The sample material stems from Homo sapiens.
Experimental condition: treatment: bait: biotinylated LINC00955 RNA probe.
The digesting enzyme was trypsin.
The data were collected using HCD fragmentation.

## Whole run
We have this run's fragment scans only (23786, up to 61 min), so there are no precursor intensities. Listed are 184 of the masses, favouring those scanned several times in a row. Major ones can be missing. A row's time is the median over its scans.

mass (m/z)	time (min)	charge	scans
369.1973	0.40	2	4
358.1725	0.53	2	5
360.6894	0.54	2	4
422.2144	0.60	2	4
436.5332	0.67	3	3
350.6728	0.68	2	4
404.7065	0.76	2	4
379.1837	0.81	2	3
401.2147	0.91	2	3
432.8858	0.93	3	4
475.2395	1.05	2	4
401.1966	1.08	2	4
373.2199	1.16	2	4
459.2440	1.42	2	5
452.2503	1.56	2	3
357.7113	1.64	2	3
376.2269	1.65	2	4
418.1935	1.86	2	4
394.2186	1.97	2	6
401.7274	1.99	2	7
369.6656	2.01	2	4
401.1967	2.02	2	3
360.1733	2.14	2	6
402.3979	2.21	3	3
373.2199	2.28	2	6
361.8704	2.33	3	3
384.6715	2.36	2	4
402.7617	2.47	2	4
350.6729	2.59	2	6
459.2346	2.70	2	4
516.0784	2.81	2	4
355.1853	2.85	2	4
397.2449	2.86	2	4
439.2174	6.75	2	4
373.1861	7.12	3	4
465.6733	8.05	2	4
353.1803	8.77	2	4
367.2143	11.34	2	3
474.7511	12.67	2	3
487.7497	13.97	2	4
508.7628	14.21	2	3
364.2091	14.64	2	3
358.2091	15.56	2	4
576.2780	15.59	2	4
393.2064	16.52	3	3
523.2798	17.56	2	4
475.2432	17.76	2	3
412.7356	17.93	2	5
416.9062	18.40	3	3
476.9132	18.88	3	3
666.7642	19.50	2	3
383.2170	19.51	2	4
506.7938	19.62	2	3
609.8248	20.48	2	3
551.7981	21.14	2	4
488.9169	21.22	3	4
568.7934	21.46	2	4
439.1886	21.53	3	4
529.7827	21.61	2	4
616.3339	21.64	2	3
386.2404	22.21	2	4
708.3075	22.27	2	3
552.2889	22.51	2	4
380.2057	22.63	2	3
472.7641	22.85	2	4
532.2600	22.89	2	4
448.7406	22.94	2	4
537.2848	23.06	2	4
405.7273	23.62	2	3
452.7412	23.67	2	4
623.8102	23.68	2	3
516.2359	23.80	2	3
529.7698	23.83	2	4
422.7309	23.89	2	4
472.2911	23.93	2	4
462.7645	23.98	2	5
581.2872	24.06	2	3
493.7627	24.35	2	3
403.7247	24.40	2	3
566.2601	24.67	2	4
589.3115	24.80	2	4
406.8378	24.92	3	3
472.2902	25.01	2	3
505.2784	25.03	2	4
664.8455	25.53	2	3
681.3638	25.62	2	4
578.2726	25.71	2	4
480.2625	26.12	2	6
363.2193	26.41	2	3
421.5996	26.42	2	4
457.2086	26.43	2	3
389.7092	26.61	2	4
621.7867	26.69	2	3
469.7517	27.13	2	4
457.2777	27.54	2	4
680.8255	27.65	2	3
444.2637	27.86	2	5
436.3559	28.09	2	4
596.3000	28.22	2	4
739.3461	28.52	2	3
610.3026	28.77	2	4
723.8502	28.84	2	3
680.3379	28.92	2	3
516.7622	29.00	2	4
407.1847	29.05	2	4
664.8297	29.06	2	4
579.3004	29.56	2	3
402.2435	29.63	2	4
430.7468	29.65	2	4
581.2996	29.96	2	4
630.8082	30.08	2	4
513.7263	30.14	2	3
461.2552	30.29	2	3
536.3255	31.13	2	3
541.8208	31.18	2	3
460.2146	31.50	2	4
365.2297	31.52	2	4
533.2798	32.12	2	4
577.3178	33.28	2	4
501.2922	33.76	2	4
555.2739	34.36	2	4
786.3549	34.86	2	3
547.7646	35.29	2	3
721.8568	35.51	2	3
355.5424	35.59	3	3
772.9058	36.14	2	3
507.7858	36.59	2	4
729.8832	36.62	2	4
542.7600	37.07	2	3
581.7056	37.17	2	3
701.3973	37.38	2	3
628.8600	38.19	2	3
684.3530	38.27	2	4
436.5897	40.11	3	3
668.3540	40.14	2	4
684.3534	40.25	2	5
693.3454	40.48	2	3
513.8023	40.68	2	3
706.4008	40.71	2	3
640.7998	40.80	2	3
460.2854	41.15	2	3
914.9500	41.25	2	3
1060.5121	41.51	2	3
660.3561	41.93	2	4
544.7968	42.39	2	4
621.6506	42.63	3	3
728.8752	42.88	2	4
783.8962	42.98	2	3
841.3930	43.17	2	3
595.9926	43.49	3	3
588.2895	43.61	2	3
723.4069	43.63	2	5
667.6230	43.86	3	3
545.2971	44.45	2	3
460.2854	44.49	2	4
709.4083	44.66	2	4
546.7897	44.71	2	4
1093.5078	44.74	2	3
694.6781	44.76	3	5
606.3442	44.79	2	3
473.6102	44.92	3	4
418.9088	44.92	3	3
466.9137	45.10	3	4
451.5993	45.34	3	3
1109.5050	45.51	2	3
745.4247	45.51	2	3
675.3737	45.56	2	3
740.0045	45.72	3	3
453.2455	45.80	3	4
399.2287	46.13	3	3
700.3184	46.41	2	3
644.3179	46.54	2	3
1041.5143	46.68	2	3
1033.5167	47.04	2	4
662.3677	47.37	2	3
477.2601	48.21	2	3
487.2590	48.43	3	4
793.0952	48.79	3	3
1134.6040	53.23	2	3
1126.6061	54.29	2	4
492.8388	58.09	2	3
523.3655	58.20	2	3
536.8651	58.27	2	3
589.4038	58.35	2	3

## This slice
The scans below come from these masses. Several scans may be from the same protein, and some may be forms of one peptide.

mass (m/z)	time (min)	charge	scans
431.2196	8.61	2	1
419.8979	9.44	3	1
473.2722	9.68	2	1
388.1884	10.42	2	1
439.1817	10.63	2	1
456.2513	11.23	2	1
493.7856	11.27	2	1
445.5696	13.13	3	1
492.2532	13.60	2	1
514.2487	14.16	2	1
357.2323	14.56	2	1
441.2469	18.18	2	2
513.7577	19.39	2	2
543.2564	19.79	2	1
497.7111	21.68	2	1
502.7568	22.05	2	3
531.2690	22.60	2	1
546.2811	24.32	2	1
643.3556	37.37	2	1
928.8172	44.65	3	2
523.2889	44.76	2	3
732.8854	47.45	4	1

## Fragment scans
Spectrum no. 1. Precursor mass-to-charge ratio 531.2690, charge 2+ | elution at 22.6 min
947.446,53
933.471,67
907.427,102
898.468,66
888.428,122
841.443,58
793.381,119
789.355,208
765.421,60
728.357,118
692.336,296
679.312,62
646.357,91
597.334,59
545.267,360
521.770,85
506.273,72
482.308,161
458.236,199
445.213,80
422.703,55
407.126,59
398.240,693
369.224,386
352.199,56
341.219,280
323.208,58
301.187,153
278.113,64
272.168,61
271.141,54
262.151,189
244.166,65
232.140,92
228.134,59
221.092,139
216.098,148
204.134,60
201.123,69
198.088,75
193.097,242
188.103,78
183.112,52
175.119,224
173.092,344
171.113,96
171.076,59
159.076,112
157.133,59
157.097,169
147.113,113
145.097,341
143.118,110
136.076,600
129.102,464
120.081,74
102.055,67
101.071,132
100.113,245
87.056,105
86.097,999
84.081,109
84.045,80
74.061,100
Possible identities:
1) YGINTD[+57.0215]PPK: likely
Source protein: Splicing factor 3B subunit 6 (SF3B6, Q9Y3B4), if the peptide is right
Annotated peaks:
  86.097 immonium L/I
  136.076 immonium Y
  129.102 y(1)-H2O
  341.219 y(3)
  193.097 a(2)
  221.092 b(2)
  728.357 y(6)
  147.113 y(1)
  84.081 immonium K-NH3
  87.056 immonium N
  74.061 immonium T
  898.468 y(8)
  244.166 y(2)
  841.443 y(7)
  323.208 y(3)-H2O

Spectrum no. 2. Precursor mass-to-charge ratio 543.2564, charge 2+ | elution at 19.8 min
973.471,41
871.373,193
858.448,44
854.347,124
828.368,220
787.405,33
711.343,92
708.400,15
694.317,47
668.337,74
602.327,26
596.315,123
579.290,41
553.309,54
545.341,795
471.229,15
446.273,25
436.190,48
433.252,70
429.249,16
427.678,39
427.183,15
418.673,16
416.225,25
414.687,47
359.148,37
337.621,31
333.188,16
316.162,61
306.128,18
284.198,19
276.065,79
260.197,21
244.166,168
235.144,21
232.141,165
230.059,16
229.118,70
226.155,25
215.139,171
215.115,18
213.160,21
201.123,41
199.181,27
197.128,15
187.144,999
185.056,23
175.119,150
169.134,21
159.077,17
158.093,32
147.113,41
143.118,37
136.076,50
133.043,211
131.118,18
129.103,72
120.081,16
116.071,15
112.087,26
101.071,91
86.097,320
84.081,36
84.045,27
Possible identities:
1) TLC[+57.0215]DYSK[+43.0058]R: very likely
Source protein: Protein arginine N-methyltransferase 5 (PRMT5, O14744)
Annotated peaks:
  187.144 a(2)
  86.097 immonium L/I
  133.043 immonium C(cam)
  871.373 y(6)
  215.139 b(2)
  175.119 y(1)
  854.347 y(6)-NH3
  596.315 y(4)
  711.343 y(5)
  276.065 int(C[+57.0215]D)
  433.252 y(3)
  136.076 immonium Y
  436.190 y(6)++
  694.317 y(5)-NH3
  579.290 y(4)-NH3
  427.678 y(6)-NH3++
  158.093 y(1)-NH3
  112.087 immonium R-NH3
  416.225 y(3)-NH3
  427.183 y(6)-H2O++
  197.128 b(2)-H2O

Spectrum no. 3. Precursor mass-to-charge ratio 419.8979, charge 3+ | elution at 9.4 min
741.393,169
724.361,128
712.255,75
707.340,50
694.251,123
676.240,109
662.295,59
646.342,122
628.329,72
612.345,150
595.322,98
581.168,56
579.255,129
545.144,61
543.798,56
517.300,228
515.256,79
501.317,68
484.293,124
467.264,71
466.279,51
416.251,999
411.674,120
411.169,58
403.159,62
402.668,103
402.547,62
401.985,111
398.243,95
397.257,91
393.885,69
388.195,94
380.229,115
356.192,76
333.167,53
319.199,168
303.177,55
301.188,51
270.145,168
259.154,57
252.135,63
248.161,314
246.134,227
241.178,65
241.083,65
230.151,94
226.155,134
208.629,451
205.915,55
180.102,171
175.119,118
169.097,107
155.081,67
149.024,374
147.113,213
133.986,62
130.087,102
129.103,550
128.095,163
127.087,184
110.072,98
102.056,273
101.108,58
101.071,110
Possible identities:
1) KPK[+43.0058]SQETPATK: toss-up
2) K[+43.0058]PKSQETPATK: long shot
3) [+43.0058]-KPKSQETPATK: long shot
Source protein: U1 small nuclear ribonucleoprotein A (SNRPA, P09012)
Annotated peaks (first sequence):
  416.251 y(4)
  129.103 y(1)-H2O
  208.629 y(4)++
  248.161 y(2)
  102.056 immonium E
  517.300 y(5)
  147.113 y(1)
  741.393 b(6)
  270.145 int(TPA)
  319.199 y(3)
  612.345 b(5)
  226.155 b(2)
  724.361 b(6)-NH3
  484.293 b(4)
  646.342 y(6)
  380.229 b(3)-NH3
  101.071 immonium Q
  169.097 int(PA)
  130.087 y(1)-NH3
  595.322 b(5)-NH3
  398.243 y(4)-H2O
  230.151 y(2)-H2O
  397.257 b(3)
  356.192 int(PK[+43.0058]S)
  628.329 y(6)-H2O
  467.264 b(4)-NH3
  252.135 int(TPA-H2O)
  101.108 a(1)
  259.154 y(5)++
  466.279 b(4)-H2O
  301.188 y(3)-H2O

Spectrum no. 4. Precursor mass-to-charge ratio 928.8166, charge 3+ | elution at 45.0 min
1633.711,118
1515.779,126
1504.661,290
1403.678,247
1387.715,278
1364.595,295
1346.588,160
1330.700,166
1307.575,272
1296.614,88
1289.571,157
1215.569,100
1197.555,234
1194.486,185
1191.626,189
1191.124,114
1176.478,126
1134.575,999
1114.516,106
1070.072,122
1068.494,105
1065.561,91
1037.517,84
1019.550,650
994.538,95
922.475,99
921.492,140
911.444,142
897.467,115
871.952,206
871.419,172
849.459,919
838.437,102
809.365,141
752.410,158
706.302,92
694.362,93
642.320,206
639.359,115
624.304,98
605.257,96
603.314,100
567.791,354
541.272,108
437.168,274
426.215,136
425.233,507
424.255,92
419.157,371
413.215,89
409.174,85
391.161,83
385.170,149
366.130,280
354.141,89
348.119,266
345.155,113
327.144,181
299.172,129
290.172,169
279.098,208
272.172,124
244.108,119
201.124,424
Possible identities: none found

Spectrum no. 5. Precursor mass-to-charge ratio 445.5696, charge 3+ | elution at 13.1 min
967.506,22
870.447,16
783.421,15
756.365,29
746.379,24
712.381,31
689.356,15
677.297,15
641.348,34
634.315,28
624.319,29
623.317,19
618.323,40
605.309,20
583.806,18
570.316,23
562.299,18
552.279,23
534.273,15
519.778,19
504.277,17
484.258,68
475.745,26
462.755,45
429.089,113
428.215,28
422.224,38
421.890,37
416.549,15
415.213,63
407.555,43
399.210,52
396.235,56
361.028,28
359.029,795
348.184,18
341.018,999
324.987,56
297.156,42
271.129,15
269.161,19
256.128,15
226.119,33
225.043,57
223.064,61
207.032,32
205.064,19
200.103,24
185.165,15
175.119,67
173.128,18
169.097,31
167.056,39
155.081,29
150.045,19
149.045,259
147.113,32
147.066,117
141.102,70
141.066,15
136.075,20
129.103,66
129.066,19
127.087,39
Possible identities:
1) APGAAPSAAAK[+43.0058]SHR: very likely
Source protein: Krueppel-like factor 16 (KLF16, Q9BXK1)
Annotated peaks:
  141.102 a(2)
  484.258 y(9)++
  175.119 y(1)
  399.210 y(3)
  297.156 b(4)
  422.224 y(13)+++ M+1
  421.890 y(13)+++
  641.348 y(5)
  226.119 b(3)
  169.097 b(2)
  712.381 y(6)
  624.319 y(5)-NH3
  475.745 y(9)-NH3++
  570.316 y(4)
  552.279 b(7)
  967.506 y(9)
  605.309 b(8)-H2O
  623.317 b(8)
  269.161 a(4)
  519.778 y(10)++
  583.806 y(12)++
  348.184 y(6)-NH3++
  870.447 y(8)
  534.273 b(7)-H2O
  783.421 y(7)

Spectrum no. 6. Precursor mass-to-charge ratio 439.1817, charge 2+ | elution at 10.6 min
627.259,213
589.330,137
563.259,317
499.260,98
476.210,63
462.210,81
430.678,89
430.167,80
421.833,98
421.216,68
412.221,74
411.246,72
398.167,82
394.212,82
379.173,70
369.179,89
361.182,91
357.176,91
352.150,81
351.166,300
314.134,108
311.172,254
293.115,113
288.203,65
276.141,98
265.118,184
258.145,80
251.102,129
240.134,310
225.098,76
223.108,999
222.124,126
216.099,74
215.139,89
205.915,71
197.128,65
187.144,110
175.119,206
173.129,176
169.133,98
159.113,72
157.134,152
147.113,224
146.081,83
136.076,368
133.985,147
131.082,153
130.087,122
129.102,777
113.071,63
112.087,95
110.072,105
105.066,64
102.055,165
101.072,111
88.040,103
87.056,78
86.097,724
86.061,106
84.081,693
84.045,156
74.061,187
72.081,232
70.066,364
Possible identities:
1) SYTM[+15.9949]M[+15.9949]GR: near certain
Source protein: Kinesin-like protein KIF1C (KIF1C, O43896)
Annotated peaks:
  223.108 a(2)
  136.076 immonium Y
  563.259 y(5)-CH4SO
  627.259 y(5)
  175.119 y(1)
  74.061 immonium T
  251.102 b(2)
  314.134 y(5)++
  112.087 immonium R-NH3
  462.210 y(4)-CH4SO
  352.150 b(3)
  379.173 y(3)

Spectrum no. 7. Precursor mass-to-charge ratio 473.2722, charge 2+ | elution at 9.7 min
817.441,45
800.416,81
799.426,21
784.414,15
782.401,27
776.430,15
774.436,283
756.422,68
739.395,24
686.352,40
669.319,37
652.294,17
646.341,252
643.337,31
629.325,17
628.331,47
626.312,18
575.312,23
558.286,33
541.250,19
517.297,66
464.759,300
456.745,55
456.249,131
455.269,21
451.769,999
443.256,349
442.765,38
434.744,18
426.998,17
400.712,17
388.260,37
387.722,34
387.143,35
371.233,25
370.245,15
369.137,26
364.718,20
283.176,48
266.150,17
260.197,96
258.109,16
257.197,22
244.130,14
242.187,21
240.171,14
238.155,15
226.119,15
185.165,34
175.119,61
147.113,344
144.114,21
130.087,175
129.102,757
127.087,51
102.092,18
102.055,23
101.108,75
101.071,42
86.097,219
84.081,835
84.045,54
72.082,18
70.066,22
Possible identities:
1) K[+43.0058]KEEQLK: likely
2) KK[+43.0058]EEQLK: long shot
3) [+43.0058]-KKEEQLK: long shot
Source protein: Splicing factor 3B subunit 6 (SF3B6, Q9Y3B4)
Annotated peaks (first sequence):
  84.081 immonium K-NH3
  129.102 y(1)-H2O
  147.113 y(1)
  464.759 prec-NH3++
  774.436 y(6)
  646.341 y(5)
  86.097 immonium L/I
  130.087 y(1)-NH3
  260.197 y(2)
  101.108 immonium K
  756.422 y(6)-H2O
  517.297 y(4)
  84.045 immonium E-H2O
  283.176 b(2)-NH3
  628.331 y(5)-H2O
  101.071 immonium Q
  686.352 b(5)
  669.319 b(5)-NH3
  387.722 y(6)++
  558.286 b(4)
  782.401 b(6)-NH3
  371.233 y(3)-NH3
  102.055 immonium E
  242.187 y(2)-H2O
  144.114 a(1)
  799.426 b(6)
  370.245 y(3)-H2O

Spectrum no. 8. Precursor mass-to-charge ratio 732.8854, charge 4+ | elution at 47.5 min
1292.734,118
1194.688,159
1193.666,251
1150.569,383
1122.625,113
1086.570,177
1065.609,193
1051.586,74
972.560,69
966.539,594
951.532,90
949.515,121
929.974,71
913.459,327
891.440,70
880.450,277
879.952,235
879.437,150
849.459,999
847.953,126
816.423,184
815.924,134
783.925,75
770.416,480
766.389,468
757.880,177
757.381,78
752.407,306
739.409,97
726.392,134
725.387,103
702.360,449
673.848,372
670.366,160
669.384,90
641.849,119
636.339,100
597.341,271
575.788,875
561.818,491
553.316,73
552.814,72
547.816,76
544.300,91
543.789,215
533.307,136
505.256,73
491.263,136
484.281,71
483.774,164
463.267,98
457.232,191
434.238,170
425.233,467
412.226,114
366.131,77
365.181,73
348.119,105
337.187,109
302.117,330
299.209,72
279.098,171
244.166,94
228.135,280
Possible identities: not identified

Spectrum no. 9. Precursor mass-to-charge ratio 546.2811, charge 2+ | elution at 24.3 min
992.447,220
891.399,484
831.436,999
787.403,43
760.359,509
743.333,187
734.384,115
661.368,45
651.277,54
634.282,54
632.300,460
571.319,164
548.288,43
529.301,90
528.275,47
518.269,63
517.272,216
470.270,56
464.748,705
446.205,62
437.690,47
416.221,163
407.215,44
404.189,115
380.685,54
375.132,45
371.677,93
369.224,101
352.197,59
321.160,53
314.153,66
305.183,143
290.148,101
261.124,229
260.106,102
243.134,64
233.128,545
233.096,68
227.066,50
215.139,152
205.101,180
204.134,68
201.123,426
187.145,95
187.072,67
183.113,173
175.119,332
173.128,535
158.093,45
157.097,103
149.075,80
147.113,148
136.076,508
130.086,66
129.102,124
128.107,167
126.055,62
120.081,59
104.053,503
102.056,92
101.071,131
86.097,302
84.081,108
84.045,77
Possible identities:
1) YPPYTTPPR: near certain
Source protein: Kinesin-like protein KIF1C (KIF1C, O43896)
Annotated peaks:
  831.436 y(7)
  464.748 y(8)++
  233.128 a(2)
  136.076 immonium Y
  175.119 y(1)
  261.124 b(2)
  571.319 y(5)
  416.221 y(7)++
  734.384 y(6)
  369.224 y(3)
  352.197 y(3)-NH3
  470.270 y(4)
  158.093 y(1)-NH3
  407.215 y(7)-H2O++

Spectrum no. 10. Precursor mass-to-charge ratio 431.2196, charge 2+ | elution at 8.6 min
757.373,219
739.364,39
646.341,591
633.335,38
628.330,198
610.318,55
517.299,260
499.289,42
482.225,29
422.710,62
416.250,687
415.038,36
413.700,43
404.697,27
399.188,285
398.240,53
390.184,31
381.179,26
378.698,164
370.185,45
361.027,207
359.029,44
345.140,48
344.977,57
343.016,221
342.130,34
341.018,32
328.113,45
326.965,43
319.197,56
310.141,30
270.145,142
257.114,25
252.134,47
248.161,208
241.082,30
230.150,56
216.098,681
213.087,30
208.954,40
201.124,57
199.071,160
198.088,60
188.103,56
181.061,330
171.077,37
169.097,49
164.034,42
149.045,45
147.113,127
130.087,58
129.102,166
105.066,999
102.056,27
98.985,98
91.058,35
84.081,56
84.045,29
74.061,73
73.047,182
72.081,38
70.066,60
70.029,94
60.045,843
Possible identities:
1) SQETPATK: near certain
Source protein: U1 small nuclear ribonucleoprotein A (SNRPA, P09012)
Annotated peaks:
  60.045 a(1)
  416.250 y(4)
  216.098 b(2)
  646.341 y(6)
  399.188 int(ETPA)
  517.299 y(5)
  757.373 y(7)-NH3
  248.161 y(2)
  628.330 y(6)-H2O
  129.102 y(1)-H2O
  378.698 y(7)-H2O++
  199.071 b(2)-NH3
  270.145 int(TPA)
  147.113 y(1)
  74.061 immonium T
  422.710 prec-NH3++
  70.066 immonium P
  198.088 b(2)-H2O
  130.087 y(1)-NH3
  230.150 y(2)-H2O
  319.197 y(3)
  84.081 immonium K-NH3
  188.103 a(2)
  398.240 y(4)-H2O
  169.097 int(PA)
  345.140 b(3)
  252.134 int(TPA-H2O)
  328.113 b(3)-NH3
  499.289 y(5)-H2O
  84.045 immonium E-H2O
  102.056 immonium E

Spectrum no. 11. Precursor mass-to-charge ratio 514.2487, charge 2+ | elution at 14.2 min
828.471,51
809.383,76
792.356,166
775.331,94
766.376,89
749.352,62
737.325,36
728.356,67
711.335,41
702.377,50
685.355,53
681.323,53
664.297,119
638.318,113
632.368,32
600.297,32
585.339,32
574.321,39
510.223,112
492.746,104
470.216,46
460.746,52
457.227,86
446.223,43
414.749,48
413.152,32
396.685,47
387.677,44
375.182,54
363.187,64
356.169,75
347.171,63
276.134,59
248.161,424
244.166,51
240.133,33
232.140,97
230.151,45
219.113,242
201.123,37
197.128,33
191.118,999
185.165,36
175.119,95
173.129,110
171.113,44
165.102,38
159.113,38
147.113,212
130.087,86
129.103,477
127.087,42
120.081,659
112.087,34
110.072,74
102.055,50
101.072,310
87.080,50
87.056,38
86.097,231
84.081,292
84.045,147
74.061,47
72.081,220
Possible identities:
1) AFQK[+43.0058]M[+15.9949]DTK: very likely
Source protein: Splicing factor 3B subunit 6 (SF3B6, Q9Y3B4)
Annotated peaks:
  191.118 a(2)
  120.081 immonium F
  129.103 y(1)-H2O
  248.161 y(2)
  101.072 immonium Q
  84.081 immonium K-NH3
  219.113 b(2)
  147.113 y(1)
  792.356 y(6)-NH3
  84.045 immonium Q-NH3
  664.297 y(5)-NH3
  510.223 y(4)
  130.087 y(1)-NH3
  809.383 y(6)
  363.187 y(3)
  347.171 b(3)
  276.134 int(FQ)
  681.323 y(5)
  74.061 immonium T
  396.685 y(6)-NH3++
  470.216 y(7)-NH3++
  230.151 y(2)-H2O
  446.223 y(4)-CH4SO

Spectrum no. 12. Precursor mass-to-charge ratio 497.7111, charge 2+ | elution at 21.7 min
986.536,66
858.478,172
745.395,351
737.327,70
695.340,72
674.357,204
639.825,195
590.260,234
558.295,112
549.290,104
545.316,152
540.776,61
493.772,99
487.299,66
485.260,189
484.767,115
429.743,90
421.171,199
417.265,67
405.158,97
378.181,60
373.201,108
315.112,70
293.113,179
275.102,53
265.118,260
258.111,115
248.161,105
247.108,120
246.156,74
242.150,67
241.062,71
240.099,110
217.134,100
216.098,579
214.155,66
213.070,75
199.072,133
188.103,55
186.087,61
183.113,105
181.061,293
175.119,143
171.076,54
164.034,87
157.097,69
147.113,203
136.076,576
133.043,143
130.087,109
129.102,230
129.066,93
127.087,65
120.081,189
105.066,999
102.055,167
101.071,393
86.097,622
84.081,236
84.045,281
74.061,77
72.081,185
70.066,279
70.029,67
Possible identities:
1) C[+57.0215]PFPDC[+57.0215]AK: very likely
Source protein: Krueppel-like factor 16 (KLF16, Q9BXK1)
Annotated peaks:
  70.066 immonium P
  84.081 immonium K-NH3
  590.260 y(5)
  129.102 y(1)-H2O
  147.113 y(1)
  120.081 immonium F
  133.043 a(1)
  247.108 y(4)++
  130.087 y(1)-NH3
  405.158 b(3)
  737.327 y(6)
  378.181 y(3)
Likely also present: SQYEQLAEQNRK, charge 3, m/z 498.58; its peaks: b(2) 216.098, y(4) 545.316, y(5) 674.357, y(6) 745.395, y(7) 858.478, y(8) 986.536

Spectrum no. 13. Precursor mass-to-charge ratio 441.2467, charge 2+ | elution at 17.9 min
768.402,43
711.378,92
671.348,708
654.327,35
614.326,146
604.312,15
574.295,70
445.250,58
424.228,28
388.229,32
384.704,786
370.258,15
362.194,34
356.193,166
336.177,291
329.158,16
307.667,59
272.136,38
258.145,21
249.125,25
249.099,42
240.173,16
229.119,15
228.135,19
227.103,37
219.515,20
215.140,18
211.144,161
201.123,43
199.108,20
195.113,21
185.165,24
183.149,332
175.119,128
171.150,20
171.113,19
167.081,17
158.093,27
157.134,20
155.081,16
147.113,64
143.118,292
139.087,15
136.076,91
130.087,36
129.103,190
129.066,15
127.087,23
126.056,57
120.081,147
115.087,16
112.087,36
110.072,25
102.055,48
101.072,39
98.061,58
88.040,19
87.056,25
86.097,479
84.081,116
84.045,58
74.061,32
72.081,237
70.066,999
Possible identities:
1) LPPE[+57.0215]VNR: likely
Source protein: Splicing factor 3B subunit 6 (SF3B6, Q9Y3B4), if the peptide is right
Annotated peaks:
  70.066 immonium P
  384.704 y(6)++
  671.348 y(5)
  86.097 immonium L/I
  183.149 a(2)
  336.177 y(5)++
  72.081 immonium V
  211.144 b(2)
  175.119 y(1)
  574.295 y(4)
  768.402 y(6)
  272.136 y(2)-NH3
  112.087 immonium R-NH3
  654.327 y(5)-NH3
  388.229 y(3)
  158.093 y(1)-NH3
  87.056 immonium N
  195.113 int(PP)

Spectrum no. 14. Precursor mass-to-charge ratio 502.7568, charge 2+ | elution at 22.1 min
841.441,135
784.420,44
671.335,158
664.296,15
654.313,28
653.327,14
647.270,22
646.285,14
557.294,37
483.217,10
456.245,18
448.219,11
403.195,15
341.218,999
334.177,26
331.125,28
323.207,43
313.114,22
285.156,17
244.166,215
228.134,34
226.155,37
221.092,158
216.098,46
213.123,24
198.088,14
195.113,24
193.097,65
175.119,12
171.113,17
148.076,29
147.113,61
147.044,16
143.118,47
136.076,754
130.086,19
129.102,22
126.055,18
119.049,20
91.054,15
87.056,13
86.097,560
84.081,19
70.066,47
Possible identities:
1) YGINTDPPK: near certain
Source protein: Splicing factor 3B subunit 6 (SF3B6, Q9Y3B4)
Annotated peaks:
  341.218 y(3)
  136.076 immonium Y
  86.097 immonium L/I
  244.166 y(2)
  221.092 b(2)
  671.335 y(6)
  841.441 y(8)
  193.097 a(2)
  147.113 y(1)
  70.066 immonium P
  143.118 int(GI-CO)
  216.098 int(NT)
  784.420 y(7)
  323.207 y(3)-H2O
  226.155 y(2)-H2O
  557.294 y(5)
  228.134 int(IN)
  331.125 int(NTD)
  654.313 y(6)-NH3
  334.177 b(3)
  195.113 int(PP)
  313.114 int(NTD-H2O)
  647.270 b(6)-NH3
  129.102 y(1)-H2O
  130.086 y(1)-NH3
  84.081 immonium K-NH3
  456.245 y(4)
  171.113 int(GI)
  285.156 int(GIN)
  664.296 b(6)
  646.285 b(6)-H2O
  653.327 y(6)-H2O
  198.088 int(NT-H2O)
  87.056 immonium N
  448.219 b(4)

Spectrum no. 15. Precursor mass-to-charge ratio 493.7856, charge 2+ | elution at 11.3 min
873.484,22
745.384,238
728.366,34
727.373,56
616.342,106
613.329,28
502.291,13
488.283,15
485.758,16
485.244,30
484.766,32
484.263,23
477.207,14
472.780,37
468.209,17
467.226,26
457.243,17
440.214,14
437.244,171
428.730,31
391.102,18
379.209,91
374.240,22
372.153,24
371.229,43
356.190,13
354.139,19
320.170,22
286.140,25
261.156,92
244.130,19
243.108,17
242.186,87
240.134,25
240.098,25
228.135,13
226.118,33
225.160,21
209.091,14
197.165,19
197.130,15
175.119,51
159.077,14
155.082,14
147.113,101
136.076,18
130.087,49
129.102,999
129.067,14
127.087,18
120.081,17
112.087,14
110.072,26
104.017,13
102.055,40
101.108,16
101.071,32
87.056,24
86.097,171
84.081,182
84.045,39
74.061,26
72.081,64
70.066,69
Possible identities:
1) LKEGANINK: near certain
Source protein: Kinesin-like protein KIF1C (KIF1C, O43896) (or a close relative)
Annotated peaks:
  129.102 y(1)-H2O
  745.384 y(7)
  84.081 immonium K-NH3
  437.244 y(8)++
  86.097 immonium L/I
  616.342 y(6)
  147.113 y(1)
  261.156 y(2)
  242.186 b(2)
  727.373 y(7)-H2O
  130.087 y(1)-NH3
  371.229 b(3)
  102.055 immonium E
  84.045 immonium E-H2O
  428.730 y(8)-NH3++
  613.329 b(6)
  372.153 int(EGAN)
  87.056 immonium N
  374.240 y(3)
  873.484 y(8)
  225.160 b(2)-NH3
  244.130 y(2)-NH3
  243.108 int(GAN)
  101.108 immonium K
  488.283 y(4)
  356.190 int(GANI)

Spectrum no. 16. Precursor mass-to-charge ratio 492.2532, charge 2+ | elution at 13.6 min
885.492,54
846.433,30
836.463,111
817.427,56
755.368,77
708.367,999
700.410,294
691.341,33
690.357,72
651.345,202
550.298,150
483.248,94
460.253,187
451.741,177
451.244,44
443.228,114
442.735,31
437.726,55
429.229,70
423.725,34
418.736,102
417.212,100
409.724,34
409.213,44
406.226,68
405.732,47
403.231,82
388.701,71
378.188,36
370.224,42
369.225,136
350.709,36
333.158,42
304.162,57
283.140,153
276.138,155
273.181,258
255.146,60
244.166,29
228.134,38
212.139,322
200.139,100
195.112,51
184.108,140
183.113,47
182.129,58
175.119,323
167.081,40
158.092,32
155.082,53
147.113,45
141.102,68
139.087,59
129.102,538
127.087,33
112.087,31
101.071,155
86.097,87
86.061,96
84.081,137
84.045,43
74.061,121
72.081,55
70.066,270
Possible identities:
1) M[+15.9949]KGTFVER: near certain
Source protein: U1 small nuclear ribonucleoprotein A (SNRPA, P09012)
Annotated peaks:
  708.367 y(6)
  175.119 y(1)
  212.139 b(2)-CH4SO
  651.345 y(5)
  460.253 prec-CH4SO++
  276.138 b(2)
  550.298 y(4)
  84.081 immonium K-NH3
  74.061 immonium T
  836.463 y(7)
  418.736 y(7)++
  483.248 prec-H2O++
  403.231 y(3)
  690.357 y(6)-H2O
  304.162 y(2)
  72.081 immonium V
  84.045 immonium E-H2O
  333.158 b(3)
  691.341 y(6)-NH3
  158.092 y(1)-NH3
  112.087 immonium R-NH3

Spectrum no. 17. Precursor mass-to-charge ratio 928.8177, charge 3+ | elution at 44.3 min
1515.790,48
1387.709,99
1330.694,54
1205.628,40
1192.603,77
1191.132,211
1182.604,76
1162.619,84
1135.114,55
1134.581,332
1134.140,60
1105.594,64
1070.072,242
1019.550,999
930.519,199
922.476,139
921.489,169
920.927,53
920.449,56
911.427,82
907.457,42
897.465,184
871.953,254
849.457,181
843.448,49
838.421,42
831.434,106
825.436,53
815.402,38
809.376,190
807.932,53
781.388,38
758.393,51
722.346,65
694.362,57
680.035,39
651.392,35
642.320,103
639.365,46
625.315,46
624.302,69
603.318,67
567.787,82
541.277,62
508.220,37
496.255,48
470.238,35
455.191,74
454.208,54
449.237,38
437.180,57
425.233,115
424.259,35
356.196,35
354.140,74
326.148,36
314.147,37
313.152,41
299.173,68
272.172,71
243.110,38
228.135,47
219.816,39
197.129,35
Possible identities: no reliable match

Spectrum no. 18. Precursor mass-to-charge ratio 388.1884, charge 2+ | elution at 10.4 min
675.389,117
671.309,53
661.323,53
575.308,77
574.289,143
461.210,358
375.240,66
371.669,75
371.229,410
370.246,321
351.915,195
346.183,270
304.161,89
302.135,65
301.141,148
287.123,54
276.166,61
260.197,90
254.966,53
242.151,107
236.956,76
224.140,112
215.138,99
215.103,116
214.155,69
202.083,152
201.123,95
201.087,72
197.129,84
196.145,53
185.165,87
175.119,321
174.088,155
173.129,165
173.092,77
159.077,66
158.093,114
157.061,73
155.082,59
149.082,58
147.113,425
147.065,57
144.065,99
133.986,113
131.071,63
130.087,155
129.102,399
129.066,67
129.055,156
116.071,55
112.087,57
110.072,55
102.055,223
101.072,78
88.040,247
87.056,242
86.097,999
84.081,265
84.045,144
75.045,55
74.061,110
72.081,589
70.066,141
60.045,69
Possible identities:
1) NSLDGGGR: near certain
Source protein: Kinesin-like protein KIF1C (KIF1C, O43896)
Annotated peaks:
  86.097 immonium L/I
  461.210 y(5)
  175.119 y(1)
  346.183 y(4)
  88.040 immonium D
  87.056 a(1)
  174.088 a(2)
  202.083 b(2)
  574.289 y(6)
  158.093 y(1)-NH3
  60.045 immonium S
  112.087 immonium R-NH3
  661.323 y(7)

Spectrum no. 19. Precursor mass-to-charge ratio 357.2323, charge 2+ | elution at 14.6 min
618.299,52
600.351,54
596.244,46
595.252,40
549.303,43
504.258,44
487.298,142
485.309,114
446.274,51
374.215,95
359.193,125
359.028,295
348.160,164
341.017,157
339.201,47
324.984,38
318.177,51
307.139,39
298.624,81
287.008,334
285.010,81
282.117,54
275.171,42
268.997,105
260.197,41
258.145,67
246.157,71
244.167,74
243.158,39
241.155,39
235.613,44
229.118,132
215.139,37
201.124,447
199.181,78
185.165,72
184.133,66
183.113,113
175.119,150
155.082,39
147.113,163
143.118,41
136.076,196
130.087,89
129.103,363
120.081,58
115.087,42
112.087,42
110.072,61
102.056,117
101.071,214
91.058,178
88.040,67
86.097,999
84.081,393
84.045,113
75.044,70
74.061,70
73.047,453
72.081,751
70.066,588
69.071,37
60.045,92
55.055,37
Possible identities:
1) SIGVPIK: toss-up
Source protein: Small nuclear ribonucleoprotein Sm D3 (SNRPD3, P62318), if the peptide is right
Annotated peaks:
  86.097 immonium L/I
  72.081 immonium V
  70.066 immonium P
  201.124 b(2)
  84.081 immonium K-NH3
  129.103 y(1)-H2O
  147.113 y(1)
  183.113 b(2)-H2O
  60.045 a(1)
  130.087 y(1)-NH3
  258.145 b(3)
  339.201 b(4)-H2O
  260.197 y(2)

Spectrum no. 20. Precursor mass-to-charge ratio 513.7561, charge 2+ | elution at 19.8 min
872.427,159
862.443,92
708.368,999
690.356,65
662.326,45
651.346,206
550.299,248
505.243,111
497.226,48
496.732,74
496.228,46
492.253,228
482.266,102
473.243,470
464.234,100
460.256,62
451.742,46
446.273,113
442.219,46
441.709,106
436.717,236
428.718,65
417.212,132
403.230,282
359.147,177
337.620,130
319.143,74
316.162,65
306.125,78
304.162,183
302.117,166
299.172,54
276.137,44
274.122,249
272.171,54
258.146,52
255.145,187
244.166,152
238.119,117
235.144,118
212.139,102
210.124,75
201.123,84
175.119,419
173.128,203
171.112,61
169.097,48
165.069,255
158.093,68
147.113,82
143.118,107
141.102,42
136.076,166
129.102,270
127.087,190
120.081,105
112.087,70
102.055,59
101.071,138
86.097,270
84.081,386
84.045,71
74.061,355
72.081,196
Against scan 16, the neutral mass is about 43.01 Da heavier. Shared peaks include that scan's y(1), y(2), y(3), y(4), y(5) and y(6). Shifted by that mass: that scan's b(2) to 319.143.
Possible identities:
1) M[+15.9949]K[+43.0058]GTFVER: very likely
Source protein: U1 small nuclear ribonucleoprotein A (SNRPA, P09012)
Annotated peaks:
  708.368 y(6)
  175.119 y(1)
  74.061 immonium T
  403.230 y(3)
  550.299 y(4)
  651.346 y(5)
  72.081 immonium V
  255.145 b(2)-CH4SO
  304.162 y(2)
  302.117 b(2)-NH3
  505.243 prec-NH3++
  120.081 immonium F
  862.443 y(7)-NH3
  319.143 b(2)
  84.045 immonium E-H2O
  112.087 immonium R-NH3
  158.093 y(1)-NH3
  690.356 y(6)-H2O
  102.055 immonium E

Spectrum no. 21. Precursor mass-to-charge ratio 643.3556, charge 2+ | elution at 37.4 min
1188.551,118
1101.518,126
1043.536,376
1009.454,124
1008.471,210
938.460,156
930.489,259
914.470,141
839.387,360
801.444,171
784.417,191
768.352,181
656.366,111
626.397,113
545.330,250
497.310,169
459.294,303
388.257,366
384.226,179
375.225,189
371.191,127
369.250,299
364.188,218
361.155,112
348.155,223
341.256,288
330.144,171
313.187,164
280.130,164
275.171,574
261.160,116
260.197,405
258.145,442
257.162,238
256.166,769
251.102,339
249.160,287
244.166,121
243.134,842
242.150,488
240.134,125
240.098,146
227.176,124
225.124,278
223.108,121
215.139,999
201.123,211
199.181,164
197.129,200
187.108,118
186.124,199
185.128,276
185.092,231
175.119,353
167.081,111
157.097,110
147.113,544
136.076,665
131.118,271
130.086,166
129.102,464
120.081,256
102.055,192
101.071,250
Possible identities:
1) ELLEQQGIDIK: near certain
Source protein: Kinesin-like protein KIF1C (KIF1C, O43896)
Annotated peaks:
  215.139 a(2)
  243.134 b(2)
  147.113 y(1)
  129.102 y(1)-H2O
  260.197 y(2)
  225.124 b(2)-H2O
  930.489 y(8)
  101.071 immonium Q
  545.330 y(5)
  102.055 a(1)
  784.417 y(7)-NH3
  375.225 y(3)
  801.444 y(7)
  130.086 y(1)-NH3
  371.191 int(LEQ)
  656.366 y(6)-NH3

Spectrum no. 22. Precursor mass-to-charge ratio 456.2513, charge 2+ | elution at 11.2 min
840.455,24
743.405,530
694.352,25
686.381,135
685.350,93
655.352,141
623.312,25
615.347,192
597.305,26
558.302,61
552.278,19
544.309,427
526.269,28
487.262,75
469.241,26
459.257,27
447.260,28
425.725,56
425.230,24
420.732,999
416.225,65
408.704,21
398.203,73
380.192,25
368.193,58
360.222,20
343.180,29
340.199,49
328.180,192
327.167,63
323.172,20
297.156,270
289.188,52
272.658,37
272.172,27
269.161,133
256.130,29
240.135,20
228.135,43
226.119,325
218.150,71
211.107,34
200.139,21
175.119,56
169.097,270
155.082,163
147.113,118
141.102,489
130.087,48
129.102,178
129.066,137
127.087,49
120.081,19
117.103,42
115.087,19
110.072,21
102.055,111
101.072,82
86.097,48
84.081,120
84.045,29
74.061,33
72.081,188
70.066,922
Compared with scan 5, this peptide measures about 423.20 Da lighter. Recurring here: that scan's b(2), b(3), b(4), b(7) and b(8). Shifted by that mass: scan 5's y(4) to 147.113 (y(1) here), y(5) to 218.150 (y(2) here), y(6) to 289.188 (y(3) here), y(7) to 360.222 (y(4) here), y(9) to 544.309 (y(6) here).
Possible identities:
1) APGAAPSAAAK: near certain
Source protein: Krueppel-like factor 16 (KLF16, Q9BXK1)
Annotated peaks:
  420.732 y(10)++
  70.066 immonium P
  743.405 y(9)
  141.102 a(2)
  544.309 y(6)
  226.119 b(3)
  169.097 b(2)
  297.156 b(4)
  615.347 y(7)
  129.102 y(1)-H2O
  155.082 int(PG)
  129.066 int(GA)
  686.381 y(8)
  269.161 a(4)
  84.081 immonium K-NH3
  147.113 y(1)
  101.072 int(GA-CO)
  398.203 int(PSAAA)
  218.150 y(2)
  327.167 int(AAPS)
  368.193 b(5)
  289.188 y(3)
  340.199 a(5)
  127.087 int(PG-CO)
  130.087 y(1)-NH3
  272.658 y(6)++
  256.130 int(APS)
  447.260 y(5)
  694.352 b(9)
  623.312 b(8)
  840.455 y(10)
  200.139 y(2)-H2O
  360.222 y(4)
  240.135 int(AAP)
  552.278 b(7)

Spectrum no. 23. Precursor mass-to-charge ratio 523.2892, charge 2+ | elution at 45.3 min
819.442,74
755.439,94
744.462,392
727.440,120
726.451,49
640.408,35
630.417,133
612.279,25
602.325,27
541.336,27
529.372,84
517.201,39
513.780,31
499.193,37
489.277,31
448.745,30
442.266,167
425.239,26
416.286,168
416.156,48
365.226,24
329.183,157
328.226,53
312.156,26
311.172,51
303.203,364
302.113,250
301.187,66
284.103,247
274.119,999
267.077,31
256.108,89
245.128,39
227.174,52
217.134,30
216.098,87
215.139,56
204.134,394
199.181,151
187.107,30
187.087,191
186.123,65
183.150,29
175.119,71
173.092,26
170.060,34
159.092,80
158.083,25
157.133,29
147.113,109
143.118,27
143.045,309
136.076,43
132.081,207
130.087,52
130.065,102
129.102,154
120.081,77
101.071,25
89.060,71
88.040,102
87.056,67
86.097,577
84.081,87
Possible identities:
1) DWNTLIVGK: near certain
Source protein: Protein arginine N-methyltransferase 5 (PRMT5, O14744)
Annotated peaks:
  274.119 a(2)
  86.097 immonium L/I
  204.134 y(2)
  744.462 y(7)
  303.203 y(3)
  302.113 b(2)
  284.103 b(2)-H2O
  416.286 y(4)
  442.266 int(NTLI)
  329.183 int(NTL)
  129.102 y(1)-H2O
  199.181 int(LI-CO)
  630.417 y(6)
  727.440 y(7)-NH3
  147.113 y(1)
  88.040 a(1)
  84.081 immonium K-NH3
  216.098 int(NT)
  529.372 y(5)
  159.092 immonium W
  87.056 immonium N
  186.123 y(2)-H2O
  215.139 int(TL)
  328.226 int(TLI)
  130.087 y(1)-NH3
  227.174 int(LI)
  311.172 int(NTL-H2O)
  726.451 y(7)-H2O
  416.156 b(3)
  517.201 b(4)
  499.193 b(4)-H2O
  187.107 y(2)-NH3
  612.279 b(5)-H2O

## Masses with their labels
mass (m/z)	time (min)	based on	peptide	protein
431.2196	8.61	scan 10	SQETPATK	SNRPA
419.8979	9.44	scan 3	KPK[+43.0058]SQETPATK (site uncertain)	SNRPA
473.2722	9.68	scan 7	K[+43.0058]KEEQLK (site uncertain)	SF3B6
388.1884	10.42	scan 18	NSLDGGGR	KIF1C
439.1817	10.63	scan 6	SYTM[+15.9949]M[+15.9949]GR	KIF1C
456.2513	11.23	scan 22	APGAAPSAAAK	KLF16
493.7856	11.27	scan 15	LKEGANINK	KIF1C (or a close relative)
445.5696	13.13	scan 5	APGAAPSAAAK[+43.0058]SHR	KLF16
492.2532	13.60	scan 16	M[+15.9949]KGTFVER	SNRPA
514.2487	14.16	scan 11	AFQK[+43.0058]M[+15.9949]DTK	SF3B6
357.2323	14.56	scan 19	SIGVPIK (uncertain)	SNRPD3, if the peptide is right
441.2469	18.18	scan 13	LPPE[+57.0215]VNR (uncertain)	SF3B6, if the peptide is right
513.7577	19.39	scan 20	M[+15.9949]K[+43.0058]GTFVER	SNRPA
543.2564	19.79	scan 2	TLC[+57.0215]DYSK[+43.0058]R	PRMT5
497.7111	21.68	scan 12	C[+57.0215]PFPDC[+57.0215]AK	KLF16
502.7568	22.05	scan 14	YGINTDPPK	SF3B6
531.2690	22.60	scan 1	YGINTD[+57.0215]PPK (uncertain)	SF3B6, if the peptide is right
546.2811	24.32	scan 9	YPPYTTPPR	KIF1C
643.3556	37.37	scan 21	ELLEQQGIDIK	KIF1C
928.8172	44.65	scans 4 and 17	unlabelled	-
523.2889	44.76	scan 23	DWNTLIVGK	PRMT5
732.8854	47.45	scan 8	unlabelled	-

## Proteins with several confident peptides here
- Scans 2 and 23: 2 peptides of Protein arginine N-methyltransferase 5 (PRMT5, O14744). These scans cover residues 77-85 and 194-201 of its 637 residues.
- Scans 3, 10, 16 and 20: 3 peptides of U1 small nuclear ribonucleoprotein A (SNRPA, P09012). These scans cover residues 97-104 and 112-122 of its 282 residues.
- Scans 5, 12 and 22: 3 peptides of Krueppel-like factor 16 (KLF16, Q9BXK1). These scans cover residues 115-136 of its 252 residues.
- Scans 6, 9, 15, 18 and 21: 5 peptides of Kinesin-like protein KIF1C (KIF1C, O43896). These scans cover residues 104-110, 265-273, 630-640, 1032-1039 and 1078-1086 of its 1103 residues. 1 of the peptides could also come from a close relative.
- Scans 7, 11 and 14: 3 peptides of Splicing factor 3B subunit 6 (SF3B6, Q9Y3B4). These scans cover residues 97-111 and 117-125 of its 125 residues. Scans 1 and 13 may belong here too.